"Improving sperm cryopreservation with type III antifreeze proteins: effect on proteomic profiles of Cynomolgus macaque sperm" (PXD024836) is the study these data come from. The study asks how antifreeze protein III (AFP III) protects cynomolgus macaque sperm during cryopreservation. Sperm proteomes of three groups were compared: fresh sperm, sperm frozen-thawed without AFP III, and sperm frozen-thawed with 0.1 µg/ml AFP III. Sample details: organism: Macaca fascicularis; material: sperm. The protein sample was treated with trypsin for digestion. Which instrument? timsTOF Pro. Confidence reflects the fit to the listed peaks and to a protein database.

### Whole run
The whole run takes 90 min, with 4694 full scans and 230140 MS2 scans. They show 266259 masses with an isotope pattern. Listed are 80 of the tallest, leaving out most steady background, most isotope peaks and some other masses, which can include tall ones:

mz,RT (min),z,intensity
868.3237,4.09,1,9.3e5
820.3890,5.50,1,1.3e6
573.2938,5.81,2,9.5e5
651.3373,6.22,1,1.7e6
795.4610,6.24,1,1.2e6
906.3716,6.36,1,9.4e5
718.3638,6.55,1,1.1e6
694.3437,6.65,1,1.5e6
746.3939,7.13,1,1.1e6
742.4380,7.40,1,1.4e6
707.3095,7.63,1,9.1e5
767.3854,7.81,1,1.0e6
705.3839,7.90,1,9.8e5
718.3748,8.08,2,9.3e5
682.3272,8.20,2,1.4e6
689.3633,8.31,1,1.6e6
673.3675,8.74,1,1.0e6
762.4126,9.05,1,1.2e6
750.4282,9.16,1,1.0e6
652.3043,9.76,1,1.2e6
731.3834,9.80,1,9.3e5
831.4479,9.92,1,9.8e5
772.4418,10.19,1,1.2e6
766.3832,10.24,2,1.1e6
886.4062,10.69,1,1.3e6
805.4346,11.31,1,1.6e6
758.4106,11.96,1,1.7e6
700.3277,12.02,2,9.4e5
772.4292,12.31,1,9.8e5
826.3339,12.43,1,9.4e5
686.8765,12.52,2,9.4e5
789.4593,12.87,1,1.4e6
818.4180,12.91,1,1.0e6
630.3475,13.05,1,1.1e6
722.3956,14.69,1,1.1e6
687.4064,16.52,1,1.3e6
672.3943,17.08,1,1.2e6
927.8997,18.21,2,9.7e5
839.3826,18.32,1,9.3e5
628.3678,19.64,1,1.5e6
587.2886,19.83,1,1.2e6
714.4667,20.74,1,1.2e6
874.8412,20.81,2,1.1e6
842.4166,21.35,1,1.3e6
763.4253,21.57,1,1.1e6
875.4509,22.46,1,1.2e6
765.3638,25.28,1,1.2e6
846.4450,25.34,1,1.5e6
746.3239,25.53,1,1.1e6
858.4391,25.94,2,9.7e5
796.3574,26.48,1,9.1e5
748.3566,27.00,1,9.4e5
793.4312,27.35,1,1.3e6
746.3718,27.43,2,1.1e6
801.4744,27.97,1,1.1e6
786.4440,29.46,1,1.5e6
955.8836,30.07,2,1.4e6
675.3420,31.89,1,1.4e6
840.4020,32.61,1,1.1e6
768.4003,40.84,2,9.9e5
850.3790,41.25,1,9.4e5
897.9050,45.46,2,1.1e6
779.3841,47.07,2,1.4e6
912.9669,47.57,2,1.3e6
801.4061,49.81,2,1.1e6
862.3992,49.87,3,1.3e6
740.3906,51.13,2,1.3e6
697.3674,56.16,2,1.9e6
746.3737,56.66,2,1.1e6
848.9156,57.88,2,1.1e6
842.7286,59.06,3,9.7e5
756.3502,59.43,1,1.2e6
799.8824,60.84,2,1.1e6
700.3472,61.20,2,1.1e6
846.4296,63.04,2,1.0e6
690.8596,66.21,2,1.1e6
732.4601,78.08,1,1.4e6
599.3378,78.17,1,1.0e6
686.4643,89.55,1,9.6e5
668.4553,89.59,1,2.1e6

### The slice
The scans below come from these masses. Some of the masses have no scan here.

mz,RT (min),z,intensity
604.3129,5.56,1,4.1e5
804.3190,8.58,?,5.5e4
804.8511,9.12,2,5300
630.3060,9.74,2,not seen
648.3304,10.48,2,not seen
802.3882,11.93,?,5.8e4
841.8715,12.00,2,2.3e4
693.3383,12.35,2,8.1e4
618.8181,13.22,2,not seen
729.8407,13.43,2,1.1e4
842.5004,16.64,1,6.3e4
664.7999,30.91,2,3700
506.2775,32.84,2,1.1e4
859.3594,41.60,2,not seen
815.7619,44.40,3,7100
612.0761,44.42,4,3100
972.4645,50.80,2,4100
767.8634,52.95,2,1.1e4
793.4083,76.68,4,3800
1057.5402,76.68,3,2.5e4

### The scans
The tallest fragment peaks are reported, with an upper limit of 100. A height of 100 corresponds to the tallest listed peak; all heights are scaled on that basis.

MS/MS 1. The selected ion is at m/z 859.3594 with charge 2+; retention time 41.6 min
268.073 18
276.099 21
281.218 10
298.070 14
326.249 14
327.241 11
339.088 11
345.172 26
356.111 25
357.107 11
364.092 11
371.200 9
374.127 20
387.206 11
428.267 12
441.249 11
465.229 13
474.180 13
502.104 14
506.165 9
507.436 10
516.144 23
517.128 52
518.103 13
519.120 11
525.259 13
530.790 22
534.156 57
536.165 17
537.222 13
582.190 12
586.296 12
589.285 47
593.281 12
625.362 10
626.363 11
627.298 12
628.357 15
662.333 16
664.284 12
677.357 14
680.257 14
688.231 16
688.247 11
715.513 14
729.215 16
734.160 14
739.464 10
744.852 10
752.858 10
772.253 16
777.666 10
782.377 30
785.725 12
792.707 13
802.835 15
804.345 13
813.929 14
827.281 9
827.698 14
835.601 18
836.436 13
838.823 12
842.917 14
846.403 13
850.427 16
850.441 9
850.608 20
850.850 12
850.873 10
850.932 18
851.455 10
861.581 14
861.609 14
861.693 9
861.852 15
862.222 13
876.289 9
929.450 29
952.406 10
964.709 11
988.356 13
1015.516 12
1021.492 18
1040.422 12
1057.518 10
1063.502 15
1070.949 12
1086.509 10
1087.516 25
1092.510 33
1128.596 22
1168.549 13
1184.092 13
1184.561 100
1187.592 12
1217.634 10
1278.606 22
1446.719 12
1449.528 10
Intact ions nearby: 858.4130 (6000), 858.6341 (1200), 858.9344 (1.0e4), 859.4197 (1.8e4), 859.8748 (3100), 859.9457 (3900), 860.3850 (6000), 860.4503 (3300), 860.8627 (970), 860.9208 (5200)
Candidate sequences: {"NGSDC(cam)PGTFC(cam)LFQSK": "90%"}
Fragment matches: {"782.38": "y6", "929.45": "y7", "465.23": "y7++", "1087.52": "y9", "1184.56": "y10", "374.13": "b4", "534.16": "b5", "688.23": "b7", "345.17": "y3-NH3", "664.28": "y11-NH3++", "356.11": "b4-H2O", "357.11": "b4-NH3", "516.14": "b5-H2O", "517.13": "b5-NH3", "772.25": "b8-NH3", "506.17": "a5", "850.85": "prec-NH3++"}

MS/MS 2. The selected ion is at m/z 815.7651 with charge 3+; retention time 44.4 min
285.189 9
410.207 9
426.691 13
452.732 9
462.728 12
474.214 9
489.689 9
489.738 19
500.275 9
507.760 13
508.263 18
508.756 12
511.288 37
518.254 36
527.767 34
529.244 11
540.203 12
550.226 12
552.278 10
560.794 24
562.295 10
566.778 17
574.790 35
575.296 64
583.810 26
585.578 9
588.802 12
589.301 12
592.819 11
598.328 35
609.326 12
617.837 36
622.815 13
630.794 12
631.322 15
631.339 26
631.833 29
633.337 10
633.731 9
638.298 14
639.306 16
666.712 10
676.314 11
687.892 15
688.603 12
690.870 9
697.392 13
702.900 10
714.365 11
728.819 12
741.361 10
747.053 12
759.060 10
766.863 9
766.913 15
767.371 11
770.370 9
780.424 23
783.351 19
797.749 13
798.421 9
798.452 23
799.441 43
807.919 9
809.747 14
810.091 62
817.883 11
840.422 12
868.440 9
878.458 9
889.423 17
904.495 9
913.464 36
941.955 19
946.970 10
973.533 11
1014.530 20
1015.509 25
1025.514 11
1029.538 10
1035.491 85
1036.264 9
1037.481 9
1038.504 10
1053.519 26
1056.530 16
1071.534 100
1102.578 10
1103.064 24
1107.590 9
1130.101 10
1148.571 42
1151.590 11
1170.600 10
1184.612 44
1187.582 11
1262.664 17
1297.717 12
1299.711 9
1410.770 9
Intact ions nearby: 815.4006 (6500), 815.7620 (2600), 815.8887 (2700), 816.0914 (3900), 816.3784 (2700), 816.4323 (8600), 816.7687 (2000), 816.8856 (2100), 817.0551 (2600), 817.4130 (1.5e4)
Candidate sequences: {"GLAMQHPATQILIGTDSISNLHK": "90%"}
Fragment matches: {"598.33": "y5", "798.45": "y7", "913.46": "y8", "1014.53": "y9", "507.76": "y9++", "1071.53": "y10", "1184.61": "y11", "592.82": "y11++", "1297.72": "y12", "1410.77": "y13", "904.50": "y17++", "1102.58": "y20++", "759.06": "y21+++", "638.30": "b6", "1035.49": "b10", "518.25": "b10++", "1148.57": "b11", "574.79": "b11++", "631.34": "b12++", "687.89": "b13++", "766.91": "b15++", "780.42": "y7-H2O", "1053.52": "y10-H2O", "527.77": "y10-NH3++", "583.81": "y11-H2O++", "697.39": "y13-NH3++", "889.42": "b9-H2O", "622.82": "b12-NH3++", "810.09": "prec-NH3+++", "511.29": "internal PATQI"}

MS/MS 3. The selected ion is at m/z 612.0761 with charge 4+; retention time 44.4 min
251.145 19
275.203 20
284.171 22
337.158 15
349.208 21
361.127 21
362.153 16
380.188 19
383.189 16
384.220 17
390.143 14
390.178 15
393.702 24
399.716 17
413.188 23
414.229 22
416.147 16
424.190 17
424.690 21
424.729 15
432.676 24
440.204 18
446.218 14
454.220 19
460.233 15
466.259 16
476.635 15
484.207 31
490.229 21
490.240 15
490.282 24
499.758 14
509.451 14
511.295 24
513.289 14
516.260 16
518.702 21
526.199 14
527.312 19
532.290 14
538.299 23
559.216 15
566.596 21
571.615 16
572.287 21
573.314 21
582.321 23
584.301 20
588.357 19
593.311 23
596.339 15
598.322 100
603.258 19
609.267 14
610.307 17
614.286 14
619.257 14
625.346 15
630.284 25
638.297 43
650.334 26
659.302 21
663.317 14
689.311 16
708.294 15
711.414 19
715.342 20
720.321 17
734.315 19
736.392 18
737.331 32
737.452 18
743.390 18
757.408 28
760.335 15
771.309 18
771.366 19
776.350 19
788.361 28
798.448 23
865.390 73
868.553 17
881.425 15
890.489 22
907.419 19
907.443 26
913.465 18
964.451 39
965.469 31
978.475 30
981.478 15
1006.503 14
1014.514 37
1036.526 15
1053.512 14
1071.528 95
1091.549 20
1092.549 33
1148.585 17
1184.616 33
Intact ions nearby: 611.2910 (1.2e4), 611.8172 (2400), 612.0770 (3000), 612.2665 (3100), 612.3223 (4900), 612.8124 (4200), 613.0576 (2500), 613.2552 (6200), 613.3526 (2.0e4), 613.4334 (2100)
Same neutral mass as scan 2, in a different charge state and at about the same time. The peaks in common include scan 2's b6, b11, y5, y7, y8, y9, y10 and y11.
Candidate sequences: {"GLAMQHPATQILIGTDSISNLHK": "99%"}
Fragment matches: {"284.17": "y2", "511.30": "y4", "598.32": "y5", "711.41": "y6", "798.45": "y7", "399.72": "y7++", "913.47": "y8", "1014.51": "y9", "1071.53": "y10", "1184.62": "y11", "638.30": "b6", "907.44": "b9", "454.22": "b9++", "1148.59": "b11", "1053.51": "y10-H2O", "584.30": "y11-NH3++", "610.31": "a6", "414.23": "internal ATQI"}

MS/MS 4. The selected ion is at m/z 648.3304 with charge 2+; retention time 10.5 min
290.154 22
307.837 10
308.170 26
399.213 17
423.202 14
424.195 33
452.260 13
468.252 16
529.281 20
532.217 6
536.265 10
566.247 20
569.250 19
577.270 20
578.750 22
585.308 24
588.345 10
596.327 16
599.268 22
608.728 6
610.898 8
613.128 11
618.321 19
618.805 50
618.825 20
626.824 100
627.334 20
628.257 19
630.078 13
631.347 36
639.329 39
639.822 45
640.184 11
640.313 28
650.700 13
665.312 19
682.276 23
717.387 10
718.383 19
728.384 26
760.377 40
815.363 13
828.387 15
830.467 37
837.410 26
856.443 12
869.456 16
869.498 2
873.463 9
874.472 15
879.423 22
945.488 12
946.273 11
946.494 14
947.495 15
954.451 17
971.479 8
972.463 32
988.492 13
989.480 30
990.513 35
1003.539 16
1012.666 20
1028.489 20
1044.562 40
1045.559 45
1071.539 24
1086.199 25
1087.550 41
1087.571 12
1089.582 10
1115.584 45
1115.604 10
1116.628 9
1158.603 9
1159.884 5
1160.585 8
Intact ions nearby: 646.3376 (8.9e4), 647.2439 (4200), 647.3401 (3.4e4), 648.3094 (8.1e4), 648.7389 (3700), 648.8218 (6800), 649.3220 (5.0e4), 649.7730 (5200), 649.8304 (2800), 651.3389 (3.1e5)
Candidate sequences: {"HAVDIEEK(carb)GVR": "65%", "something else": "35%"}
Fragment matches: {"631.35": "y5", "760.38": "y6", "873.46": "y7", "988.49": "y8", "1087.57": "y9", "1158.60": "y10", "308.17": "b3", "423.20": "b4", "665.31": "b6", "856.44": "y7-NH3", "971.48": "y8-NH3", "290.15": "b3-H2O", "639.33": "prec-H2O++", "639.82": "prec-NH3++"}

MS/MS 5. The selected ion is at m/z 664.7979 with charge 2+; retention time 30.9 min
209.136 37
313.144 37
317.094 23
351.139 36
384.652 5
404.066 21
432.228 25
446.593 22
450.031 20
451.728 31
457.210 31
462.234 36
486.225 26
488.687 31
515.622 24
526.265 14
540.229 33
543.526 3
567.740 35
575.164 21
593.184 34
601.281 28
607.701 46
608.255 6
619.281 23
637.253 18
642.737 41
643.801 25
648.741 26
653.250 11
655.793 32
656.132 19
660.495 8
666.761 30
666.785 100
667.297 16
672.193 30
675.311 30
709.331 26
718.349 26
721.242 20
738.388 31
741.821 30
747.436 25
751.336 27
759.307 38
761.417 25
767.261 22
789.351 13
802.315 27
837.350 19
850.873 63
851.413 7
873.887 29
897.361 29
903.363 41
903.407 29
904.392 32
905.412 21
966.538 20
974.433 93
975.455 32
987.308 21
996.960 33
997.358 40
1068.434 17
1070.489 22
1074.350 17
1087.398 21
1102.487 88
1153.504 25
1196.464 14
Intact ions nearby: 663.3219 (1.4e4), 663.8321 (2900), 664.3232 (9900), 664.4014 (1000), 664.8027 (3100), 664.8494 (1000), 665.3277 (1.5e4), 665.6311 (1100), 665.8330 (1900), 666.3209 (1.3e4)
Candidate sequences: {"PEQANNNEWAR": "99%"}
Fragment matches: {"432.23": "y3", "675.31": "y5", "789.35": "y6", "903.41": "y7", "974.43": "y8", "1102.49": "y9", "540.23": "b5", "897.36": "b8", "637.25": "b6-NH3", "655.79": "prec-H2O++"}

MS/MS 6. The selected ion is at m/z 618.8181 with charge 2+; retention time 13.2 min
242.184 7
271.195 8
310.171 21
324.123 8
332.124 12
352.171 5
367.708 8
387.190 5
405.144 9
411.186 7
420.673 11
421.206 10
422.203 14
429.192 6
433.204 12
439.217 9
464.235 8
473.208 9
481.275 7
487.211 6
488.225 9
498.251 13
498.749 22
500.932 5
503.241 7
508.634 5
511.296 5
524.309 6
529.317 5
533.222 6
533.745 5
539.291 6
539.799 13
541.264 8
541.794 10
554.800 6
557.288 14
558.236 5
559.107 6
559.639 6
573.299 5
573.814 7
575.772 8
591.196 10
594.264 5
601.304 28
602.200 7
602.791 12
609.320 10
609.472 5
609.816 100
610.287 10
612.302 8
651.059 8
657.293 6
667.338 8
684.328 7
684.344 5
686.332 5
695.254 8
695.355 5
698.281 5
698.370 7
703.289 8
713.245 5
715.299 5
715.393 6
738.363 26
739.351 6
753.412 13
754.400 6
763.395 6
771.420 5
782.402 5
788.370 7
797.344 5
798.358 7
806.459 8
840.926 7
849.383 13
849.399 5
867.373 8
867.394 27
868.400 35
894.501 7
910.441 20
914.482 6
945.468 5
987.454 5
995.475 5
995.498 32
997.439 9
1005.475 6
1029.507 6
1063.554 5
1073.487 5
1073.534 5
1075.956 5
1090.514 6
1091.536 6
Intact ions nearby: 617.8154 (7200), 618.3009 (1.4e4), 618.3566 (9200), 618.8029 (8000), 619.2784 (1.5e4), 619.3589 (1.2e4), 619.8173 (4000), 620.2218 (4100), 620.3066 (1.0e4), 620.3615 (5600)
Candidate sequences: {"QLKEEGIEYK": "99%"}
Fragment matches: {"310.17": "y2", "439.22": "y3", "609.32": "y5", "738.36": "y6", "867.39": "y7", "995.50": "y8", "498.25": "y8++", "554.80": "y9++", "464.24": "b8++", "1090.51": "b9", "421.21": "y3-H2O", "849.40": "y7-H2O", "1091.54": "y9-NH3", "481.28": "b4-H2O", "667.34": "b6-H2O", "910.44": "b8-NH3", "1073.53": "b9-NH3", "609.82": "prec-H2O++", "429.19": "internal EEGI"}

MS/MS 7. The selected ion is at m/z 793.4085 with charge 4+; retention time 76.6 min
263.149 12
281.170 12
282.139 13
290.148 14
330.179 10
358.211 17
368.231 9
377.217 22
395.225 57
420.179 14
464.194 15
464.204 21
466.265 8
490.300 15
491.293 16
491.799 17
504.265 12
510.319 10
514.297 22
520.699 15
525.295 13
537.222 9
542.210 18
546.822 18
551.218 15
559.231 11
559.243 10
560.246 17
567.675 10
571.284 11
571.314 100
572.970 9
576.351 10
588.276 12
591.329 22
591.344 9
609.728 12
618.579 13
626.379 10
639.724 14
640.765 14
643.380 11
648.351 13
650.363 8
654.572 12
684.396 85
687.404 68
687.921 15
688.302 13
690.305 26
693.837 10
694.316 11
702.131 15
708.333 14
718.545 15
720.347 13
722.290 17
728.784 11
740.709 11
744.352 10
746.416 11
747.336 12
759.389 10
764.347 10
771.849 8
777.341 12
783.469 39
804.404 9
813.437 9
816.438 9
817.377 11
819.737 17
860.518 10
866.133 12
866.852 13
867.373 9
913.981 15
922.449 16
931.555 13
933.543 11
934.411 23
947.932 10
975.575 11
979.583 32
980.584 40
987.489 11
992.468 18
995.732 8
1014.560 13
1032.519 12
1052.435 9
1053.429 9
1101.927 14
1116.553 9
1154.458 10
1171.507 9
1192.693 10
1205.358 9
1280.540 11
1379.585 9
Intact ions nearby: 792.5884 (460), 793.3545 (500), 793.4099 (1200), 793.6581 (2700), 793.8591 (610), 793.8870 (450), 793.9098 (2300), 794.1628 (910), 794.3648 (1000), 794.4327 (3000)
Candidate sequences: {"ATEEYQSGQGTQVFVTAPPSLPVVIGPLER": "90%"}
Fragment matches: {"514.30": "y4", "571.31": "y5", "684.40": "y6", "783.47": "y7", "979.58": "y9", "490.30": "y9++", "687.40": "y13++", "722.29": "b6", "1280.54": "b12", "1379.59": "b13", "395.23": "internal PPSL", "591.34": "internal PPSLPV"}

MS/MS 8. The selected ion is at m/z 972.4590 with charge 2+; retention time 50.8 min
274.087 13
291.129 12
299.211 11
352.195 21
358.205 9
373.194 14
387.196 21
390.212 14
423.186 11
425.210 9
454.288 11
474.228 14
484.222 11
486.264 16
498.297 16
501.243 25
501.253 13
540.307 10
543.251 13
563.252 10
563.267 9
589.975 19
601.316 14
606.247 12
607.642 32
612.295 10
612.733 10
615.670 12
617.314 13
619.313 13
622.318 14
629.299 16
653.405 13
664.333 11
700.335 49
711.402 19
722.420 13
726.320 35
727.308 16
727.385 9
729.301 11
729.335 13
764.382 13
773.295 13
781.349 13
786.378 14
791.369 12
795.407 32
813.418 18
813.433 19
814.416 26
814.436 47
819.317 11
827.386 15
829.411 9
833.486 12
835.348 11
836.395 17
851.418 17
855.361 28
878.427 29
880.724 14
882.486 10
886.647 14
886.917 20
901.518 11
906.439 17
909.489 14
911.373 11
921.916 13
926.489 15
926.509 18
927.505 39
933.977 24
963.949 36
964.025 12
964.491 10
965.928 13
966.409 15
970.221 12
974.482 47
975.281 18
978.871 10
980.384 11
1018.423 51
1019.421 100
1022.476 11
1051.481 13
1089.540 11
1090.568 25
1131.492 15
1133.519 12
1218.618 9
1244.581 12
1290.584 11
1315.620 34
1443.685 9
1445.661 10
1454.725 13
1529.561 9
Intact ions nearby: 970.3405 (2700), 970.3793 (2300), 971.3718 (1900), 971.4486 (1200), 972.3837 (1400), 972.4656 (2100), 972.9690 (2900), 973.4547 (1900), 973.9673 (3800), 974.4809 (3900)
Candidate sequences: {"LC(cam)VQGAALLYEYC(cam)QQK": "99%"}
Fragment matches: {"563.27": "y4", "726.32": "y5", "855.36": "y6", "1018.42": "y7", "1131.49": "y8", "1244.58": "y9", "1315.62": "y10", "1443.69": "y12", "786.38": "y13++", "373.19": "b3", "501.25": "b4", "629.30": "b6", "700.34": "b7", "813.43": "b8", "926.51": "b9", "1218.62": "b11", "827.39": "y14-NH3++", "484.22": "b4-NH3", "795.41": "b8-H2O", "909.49": "b9-NH3", "963.95": "prec-NH3++"}

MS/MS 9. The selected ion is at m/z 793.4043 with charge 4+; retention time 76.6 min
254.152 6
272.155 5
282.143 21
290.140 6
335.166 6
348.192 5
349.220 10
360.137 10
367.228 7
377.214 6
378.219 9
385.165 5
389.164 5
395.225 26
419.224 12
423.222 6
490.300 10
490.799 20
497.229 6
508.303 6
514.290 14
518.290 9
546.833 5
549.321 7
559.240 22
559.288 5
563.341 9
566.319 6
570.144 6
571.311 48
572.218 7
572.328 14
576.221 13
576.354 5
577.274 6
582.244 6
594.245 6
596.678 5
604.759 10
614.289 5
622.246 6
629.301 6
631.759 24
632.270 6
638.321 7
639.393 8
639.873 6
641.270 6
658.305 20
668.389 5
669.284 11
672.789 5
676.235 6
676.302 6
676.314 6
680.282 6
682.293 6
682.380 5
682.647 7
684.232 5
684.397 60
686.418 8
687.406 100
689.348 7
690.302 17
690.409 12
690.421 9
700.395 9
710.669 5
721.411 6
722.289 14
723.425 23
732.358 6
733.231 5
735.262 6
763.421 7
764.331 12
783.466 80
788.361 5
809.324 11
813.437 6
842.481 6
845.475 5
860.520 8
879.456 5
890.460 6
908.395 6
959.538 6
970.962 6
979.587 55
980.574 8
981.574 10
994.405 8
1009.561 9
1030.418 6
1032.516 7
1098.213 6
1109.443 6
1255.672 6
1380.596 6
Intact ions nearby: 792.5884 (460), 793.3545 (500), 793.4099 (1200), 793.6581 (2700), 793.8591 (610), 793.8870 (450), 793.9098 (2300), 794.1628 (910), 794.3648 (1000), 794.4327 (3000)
Same precursor as scan 7 and at about the same time. Shared peaks include scan 7's b6, y4, y5, y6, y7, y9, y9++ and y13++.
Candidate sequences: {"ATEEYQSGQGTQVFVTAPPSLPVVIGPLER": "90%"}
Fragment matches: {"514.29": "y4", "571.31": "y5", "684.40": "y6", "783.47": "y7", "979.59": "y9", "490.30": "y9++", "546.83": "y10++", "687.41": "y13++", "594.25": "b5", "722.29": "b6", "809.32": "b7", "994.41": "b9", "576.22": "b5-H2O", "282.14": "internal PPS", "360.14": "internal TEE", "395.23": "internal PPSL", "419.22": "internal FVTA"}

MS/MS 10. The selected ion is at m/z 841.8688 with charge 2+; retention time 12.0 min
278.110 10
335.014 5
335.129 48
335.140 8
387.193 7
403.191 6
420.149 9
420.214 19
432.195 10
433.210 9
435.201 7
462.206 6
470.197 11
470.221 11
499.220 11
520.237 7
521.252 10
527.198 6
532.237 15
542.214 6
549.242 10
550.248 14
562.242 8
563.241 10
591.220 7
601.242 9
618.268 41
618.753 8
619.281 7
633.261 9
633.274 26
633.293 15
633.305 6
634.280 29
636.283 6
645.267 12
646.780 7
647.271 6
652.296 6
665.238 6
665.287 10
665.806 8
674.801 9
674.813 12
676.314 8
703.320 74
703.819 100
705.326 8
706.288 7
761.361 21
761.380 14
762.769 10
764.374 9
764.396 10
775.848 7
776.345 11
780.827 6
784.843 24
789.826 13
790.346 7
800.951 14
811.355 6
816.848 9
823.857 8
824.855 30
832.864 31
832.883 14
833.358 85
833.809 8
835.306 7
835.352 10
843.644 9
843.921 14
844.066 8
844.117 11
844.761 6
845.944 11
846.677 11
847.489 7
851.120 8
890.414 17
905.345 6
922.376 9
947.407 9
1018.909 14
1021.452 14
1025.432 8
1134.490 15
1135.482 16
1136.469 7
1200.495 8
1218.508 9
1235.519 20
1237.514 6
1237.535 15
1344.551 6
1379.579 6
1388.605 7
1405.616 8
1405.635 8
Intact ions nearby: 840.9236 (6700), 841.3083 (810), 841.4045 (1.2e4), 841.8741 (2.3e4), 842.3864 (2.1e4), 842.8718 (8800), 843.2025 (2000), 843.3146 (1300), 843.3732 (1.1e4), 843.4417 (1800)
Candidate sequences: {"NYGLTDEEKAEEER": "99%"}
Fragment matches: {"433.21": "y3", "562.24": "y4", "633.29": "y5", "761.38": "y6", "890.41": "y7", "1134.49": "y9", "1235.52": "y10", "618.27": "y10++", "674.81": "y11++", "1405.64": "y12", "703.32": "y12++", "784.84": "y13++", "278.11": "b2", "335.14": "b3", "922.38": "b8", "1379.58": "b12", "1218.51": "y10-NH3", "665.81": "y11-H2O++", "1388.61": "y12-NH3", "775.85": "y13-H2O++", "776.35": "y13-NH3++", "532.24": "b5-NH3", "647.27": "b6-NH3", "905.35": "b8-NH3", "832.86": "prec-H2O++", "833.36": "prec-NH3++", "703.82": "y12++ isotope"}

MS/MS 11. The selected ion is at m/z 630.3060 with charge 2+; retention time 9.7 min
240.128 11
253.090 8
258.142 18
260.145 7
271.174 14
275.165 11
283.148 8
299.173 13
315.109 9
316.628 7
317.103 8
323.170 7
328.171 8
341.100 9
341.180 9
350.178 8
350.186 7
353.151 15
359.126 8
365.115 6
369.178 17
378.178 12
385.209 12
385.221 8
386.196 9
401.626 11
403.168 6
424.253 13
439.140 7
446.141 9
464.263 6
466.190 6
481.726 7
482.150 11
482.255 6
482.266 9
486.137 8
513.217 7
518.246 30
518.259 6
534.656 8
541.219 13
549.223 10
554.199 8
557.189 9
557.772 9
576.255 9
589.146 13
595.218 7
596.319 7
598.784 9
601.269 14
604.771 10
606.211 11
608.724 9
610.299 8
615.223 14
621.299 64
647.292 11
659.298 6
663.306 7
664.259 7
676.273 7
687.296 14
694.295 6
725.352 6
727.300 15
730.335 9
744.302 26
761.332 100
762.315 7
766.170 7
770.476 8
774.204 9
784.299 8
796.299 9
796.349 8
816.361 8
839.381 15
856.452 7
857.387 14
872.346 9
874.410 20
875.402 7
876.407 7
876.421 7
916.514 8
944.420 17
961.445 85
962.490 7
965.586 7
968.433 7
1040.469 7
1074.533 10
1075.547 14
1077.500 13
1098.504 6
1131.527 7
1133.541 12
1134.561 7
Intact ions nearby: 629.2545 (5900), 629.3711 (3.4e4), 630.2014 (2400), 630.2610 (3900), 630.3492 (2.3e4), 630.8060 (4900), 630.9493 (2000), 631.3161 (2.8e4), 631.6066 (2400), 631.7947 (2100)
Candidate sequences: {"QGISINEDQQK": "99%"}
Fragment matches: {"275.17": "y2", "518.26": "y4", "647.29": "y5", "761.33": "y6", "874.41": "y7", "961.45": "y8", "1074.53": "y9", "1131.53": "y10", "299.17": "b3", "386.20": "b4", "857.39": "b8", "258.14": "y2-NH3", "744.30": "y6-NH3", "944.42": "y8-NH3", "557.77": "y10-NH3++", "369.18": "b4-NH3", "482.27": "b5-NH3", "725.35": "b7-NH3", "839.38": "b8-H2O", "968.43": "b9-NH3", "271.17": "a3", "621.30": "prec-H2O++"}

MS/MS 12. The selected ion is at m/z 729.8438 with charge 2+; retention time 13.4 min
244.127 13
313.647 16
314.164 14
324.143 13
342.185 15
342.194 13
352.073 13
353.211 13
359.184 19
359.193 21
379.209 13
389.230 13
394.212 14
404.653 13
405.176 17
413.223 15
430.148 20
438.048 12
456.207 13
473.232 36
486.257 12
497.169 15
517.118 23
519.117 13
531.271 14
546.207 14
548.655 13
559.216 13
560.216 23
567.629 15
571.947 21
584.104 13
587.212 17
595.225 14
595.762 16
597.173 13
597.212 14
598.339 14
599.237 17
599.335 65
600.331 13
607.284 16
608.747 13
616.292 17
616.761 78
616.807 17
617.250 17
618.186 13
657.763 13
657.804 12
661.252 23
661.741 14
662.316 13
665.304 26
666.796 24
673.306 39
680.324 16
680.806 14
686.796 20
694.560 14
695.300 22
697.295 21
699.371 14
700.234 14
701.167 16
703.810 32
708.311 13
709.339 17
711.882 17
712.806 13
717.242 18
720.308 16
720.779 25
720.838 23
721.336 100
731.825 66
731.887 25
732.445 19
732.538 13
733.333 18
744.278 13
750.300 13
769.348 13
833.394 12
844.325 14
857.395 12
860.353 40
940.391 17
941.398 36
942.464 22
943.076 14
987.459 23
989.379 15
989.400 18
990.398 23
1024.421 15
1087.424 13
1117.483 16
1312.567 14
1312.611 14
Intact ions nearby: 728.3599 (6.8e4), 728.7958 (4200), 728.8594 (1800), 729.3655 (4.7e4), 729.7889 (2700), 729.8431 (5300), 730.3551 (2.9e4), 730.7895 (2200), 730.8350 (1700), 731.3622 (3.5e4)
Candidate sequences: {"LLDKEEEENPDK": "99%"}
Fragment matches: {"359.19": "y3", "473.23": "y4", "860.35": "y7", "989.40": "y8", "1117.48": "y9", "616.76": "y10++", "673.31": "y11++", "342.19": "b3", "599.34": "b5", "1312.57": "b11", "244.13": "y2-H2O", "456.21": "y4-NH3", "720.84": "prec-H2O++", "721.34": "prec-NH3++"}

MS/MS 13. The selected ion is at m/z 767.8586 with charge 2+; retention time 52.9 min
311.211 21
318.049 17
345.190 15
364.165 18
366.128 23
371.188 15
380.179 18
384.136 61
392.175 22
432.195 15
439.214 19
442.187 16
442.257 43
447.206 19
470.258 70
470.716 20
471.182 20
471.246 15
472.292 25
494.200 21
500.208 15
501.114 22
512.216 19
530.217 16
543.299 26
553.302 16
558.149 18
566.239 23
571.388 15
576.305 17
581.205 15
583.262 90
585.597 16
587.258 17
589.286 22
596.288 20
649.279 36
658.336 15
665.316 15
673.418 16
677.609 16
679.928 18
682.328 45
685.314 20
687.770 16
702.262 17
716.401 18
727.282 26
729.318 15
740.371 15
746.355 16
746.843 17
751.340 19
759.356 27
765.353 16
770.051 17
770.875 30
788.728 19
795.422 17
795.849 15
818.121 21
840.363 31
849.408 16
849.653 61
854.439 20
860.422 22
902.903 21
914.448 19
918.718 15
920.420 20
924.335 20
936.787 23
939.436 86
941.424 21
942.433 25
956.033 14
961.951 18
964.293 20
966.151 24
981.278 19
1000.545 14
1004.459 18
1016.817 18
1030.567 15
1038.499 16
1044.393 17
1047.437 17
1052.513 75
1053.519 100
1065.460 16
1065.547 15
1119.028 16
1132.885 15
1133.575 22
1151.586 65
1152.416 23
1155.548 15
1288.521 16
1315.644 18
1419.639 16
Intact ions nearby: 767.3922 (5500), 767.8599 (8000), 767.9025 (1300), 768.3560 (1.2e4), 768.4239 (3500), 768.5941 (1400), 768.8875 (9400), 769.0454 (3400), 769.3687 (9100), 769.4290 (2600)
Candidate sequences: {"VLGAEPQDEIVYDS": "90%"}
Fragment matches: {"384.14": "y3", "596.29": "y5", "840.36": "y7", "1065.46": "y9", "470.26": "b5", "939.44": "b9", "1052.51": "b10", "1151.59": "b11", "366.13": "y3-H2O", "1133.58": "b11-H2O", "759.36": "prec-NH3++", "371.19": "internal LGAE"}

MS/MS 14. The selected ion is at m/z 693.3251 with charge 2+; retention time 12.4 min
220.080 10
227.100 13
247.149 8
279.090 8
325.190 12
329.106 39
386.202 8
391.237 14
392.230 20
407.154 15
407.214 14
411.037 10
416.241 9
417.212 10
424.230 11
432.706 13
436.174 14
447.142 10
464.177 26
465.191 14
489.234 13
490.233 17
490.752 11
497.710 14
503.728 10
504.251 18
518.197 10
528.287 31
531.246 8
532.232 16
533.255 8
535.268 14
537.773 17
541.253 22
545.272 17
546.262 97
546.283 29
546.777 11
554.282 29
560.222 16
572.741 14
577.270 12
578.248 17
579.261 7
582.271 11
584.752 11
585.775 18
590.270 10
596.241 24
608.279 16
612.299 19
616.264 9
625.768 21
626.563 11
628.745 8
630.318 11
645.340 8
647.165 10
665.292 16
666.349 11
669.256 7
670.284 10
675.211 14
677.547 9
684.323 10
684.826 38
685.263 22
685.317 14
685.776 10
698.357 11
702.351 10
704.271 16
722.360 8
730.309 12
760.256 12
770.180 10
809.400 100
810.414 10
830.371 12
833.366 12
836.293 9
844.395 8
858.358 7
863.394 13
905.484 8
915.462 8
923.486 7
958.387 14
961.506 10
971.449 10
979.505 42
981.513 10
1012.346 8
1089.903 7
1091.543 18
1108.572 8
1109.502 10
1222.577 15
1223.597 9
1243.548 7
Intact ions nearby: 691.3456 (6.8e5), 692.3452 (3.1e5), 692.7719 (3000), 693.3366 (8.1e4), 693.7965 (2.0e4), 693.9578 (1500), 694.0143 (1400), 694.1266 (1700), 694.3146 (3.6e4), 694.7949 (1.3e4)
Candidate sequences: {"YDQGISGHHLMK": "99%"}
Fragment matches: {"391.24": "y3", "528.29": "y4", "722.36": "y6", "809.40": "y7", "979.51": "y9", "554.28": "y10++", "1222.58": "y11", "279.09": "b2", "407.15": "b3", "464.18": "b4", "577.27": "b5", "858.36": "b8", "905.48": "y8-NH3", "961.51": "y9-H2O", "545.27": "y10-H2O++", "447.14": "b4-NH3", "560.22": "b5-NH3", "704.27": "b7-NH3", "830.37": "a8", "684.32": "prec-H2O++", "684.83": "prec-NH3++", "386.20": "internal QGIS"}

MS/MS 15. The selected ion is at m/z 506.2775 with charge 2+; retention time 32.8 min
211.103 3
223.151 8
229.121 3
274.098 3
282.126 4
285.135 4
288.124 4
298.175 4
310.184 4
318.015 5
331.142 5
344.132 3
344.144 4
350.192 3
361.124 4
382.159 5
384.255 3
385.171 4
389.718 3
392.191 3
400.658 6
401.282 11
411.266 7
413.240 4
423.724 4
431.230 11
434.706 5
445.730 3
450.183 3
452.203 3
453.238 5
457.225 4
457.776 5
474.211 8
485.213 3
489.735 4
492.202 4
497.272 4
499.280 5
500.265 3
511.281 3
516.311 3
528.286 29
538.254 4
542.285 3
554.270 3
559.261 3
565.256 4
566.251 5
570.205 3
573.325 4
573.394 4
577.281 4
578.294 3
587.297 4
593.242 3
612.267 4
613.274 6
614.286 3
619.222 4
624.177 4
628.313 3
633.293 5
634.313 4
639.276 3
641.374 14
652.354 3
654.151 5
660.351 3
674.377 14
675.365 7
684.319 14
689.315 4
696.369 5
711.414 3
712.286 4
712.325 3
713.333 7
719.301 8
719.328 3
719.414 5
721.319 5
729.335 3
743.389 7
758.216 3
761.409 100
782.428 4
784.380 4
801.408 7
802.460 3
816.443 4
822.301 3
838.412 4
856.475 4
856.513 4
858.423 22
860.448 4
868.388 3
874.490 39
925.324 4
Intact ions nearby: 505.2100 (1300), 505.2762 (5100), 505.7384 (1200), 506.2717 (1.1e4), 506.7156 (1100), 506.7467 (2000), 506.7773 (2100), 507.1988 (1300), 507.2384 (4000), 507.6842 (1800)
Candidate sequences: {"HLSTGDLLR": "99%"}
Fragment matches: {"401.28": "y3", "516.31": "y4", "573.33": "y5", "674.38": "y6", "761.41": "y7", "874.49": "y8", "384.26": "y3-NH3", "499.28": "y4-NH3", "743.39": "y7-H2O", "856.48": "y8-H2O", "223.15": "a2", "310.18": "a3", "497.27": "prec-H2O++"}

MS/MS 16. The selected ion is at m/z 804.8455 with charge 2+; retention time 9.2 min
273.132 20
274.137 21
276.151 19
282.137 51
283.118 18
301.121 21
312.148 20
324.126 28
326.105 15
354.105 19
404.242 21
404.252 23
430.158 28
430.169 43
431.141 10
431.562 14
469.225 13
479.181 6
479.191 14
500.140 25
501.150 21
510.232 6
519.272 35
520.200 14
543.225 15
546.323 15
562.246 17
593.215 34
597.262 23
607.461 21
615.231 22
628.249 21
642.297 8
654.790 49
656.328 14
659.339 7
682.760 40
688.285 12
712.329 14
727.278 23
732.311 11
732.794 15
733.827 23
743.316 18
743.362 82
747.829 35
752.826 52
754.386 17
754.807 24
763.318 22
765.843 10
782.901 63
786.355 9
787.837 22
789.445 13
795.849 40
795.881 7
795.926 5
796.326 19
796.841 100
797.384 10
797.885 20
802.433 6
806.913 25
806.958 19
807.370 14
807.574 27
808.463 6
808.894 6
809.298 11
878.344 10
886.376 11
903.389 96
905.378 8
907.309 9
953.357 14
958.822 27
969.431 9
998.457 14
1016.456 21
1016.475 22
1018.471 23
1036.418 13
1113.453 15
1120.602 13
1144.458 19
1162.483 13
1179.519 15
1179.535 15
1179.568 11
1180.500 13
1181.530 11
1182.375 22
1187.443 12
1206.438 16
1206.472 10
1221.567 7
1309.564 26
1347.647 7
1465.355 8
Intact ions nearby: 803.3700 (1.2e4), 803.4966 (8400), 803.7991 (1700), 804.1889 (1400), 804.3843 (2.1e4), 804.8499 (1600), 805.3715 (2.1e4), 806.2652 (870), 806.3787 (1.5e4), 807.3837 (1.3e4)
Candidate sequences: {"NWEYIC(cam)SHDKEK": "99%"}
Fragment matches: {"276.15": "y2", "404.25": "y3", "519.27": "y4", "656.33": "y5", "743.36": "y6", "903.39": "y7", "1016.48": "y8", "1179.54": "y9", "654.79": "y10++", "747.83": "y11++", "430.17": "b3", "998.46": "y8-H2O", "283.12": "b2-H2O", "1187.44": "b9-H2O", "273.13": "a2", "795.85": "prec-H2O++", "479.19": "internal WEY"}

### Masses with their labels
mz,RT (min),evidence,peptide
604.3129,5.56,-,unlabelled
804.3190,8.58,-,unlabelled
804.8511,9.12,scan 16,NWEYIC(cam)SHDKEK
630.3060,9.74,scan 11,QGISINEDQQK
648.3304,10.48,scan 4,HAVDIEEK(carb)GVR (uncertain)
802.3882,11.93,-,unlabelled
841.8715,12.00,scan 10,NYGLTDEEKAEEER
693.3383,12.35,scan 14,YDQGISGHHLMK
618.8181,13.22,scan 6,QLKEEGIEYK
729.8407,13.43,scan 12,LLDKEEEENPDK
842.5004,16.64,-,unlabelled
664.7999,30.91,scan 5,PEQANNNEWAR
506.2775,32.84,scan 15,HLSTGDLLR
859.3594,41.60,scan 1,NGSDC(cam)PGTFC(cam)LFQSK
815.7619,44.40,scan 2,GLAMQHPATQILIGTDSISNLHK
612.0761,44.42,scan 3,GLAMQHPATQILIGTDSISNLHK
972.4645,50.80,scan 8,LC(cam)VQGAALLYEYC(cam)QQK
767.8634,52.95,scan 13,VLGAEPQDEIVYDS
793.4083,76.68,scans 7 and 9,ATEEYQSGQGTQVFVTAPPSLPVVIGPLER
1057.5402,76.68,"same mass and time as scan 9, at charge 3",ATEEYQSGQGTQVFVTAPPSLPVVIGPLER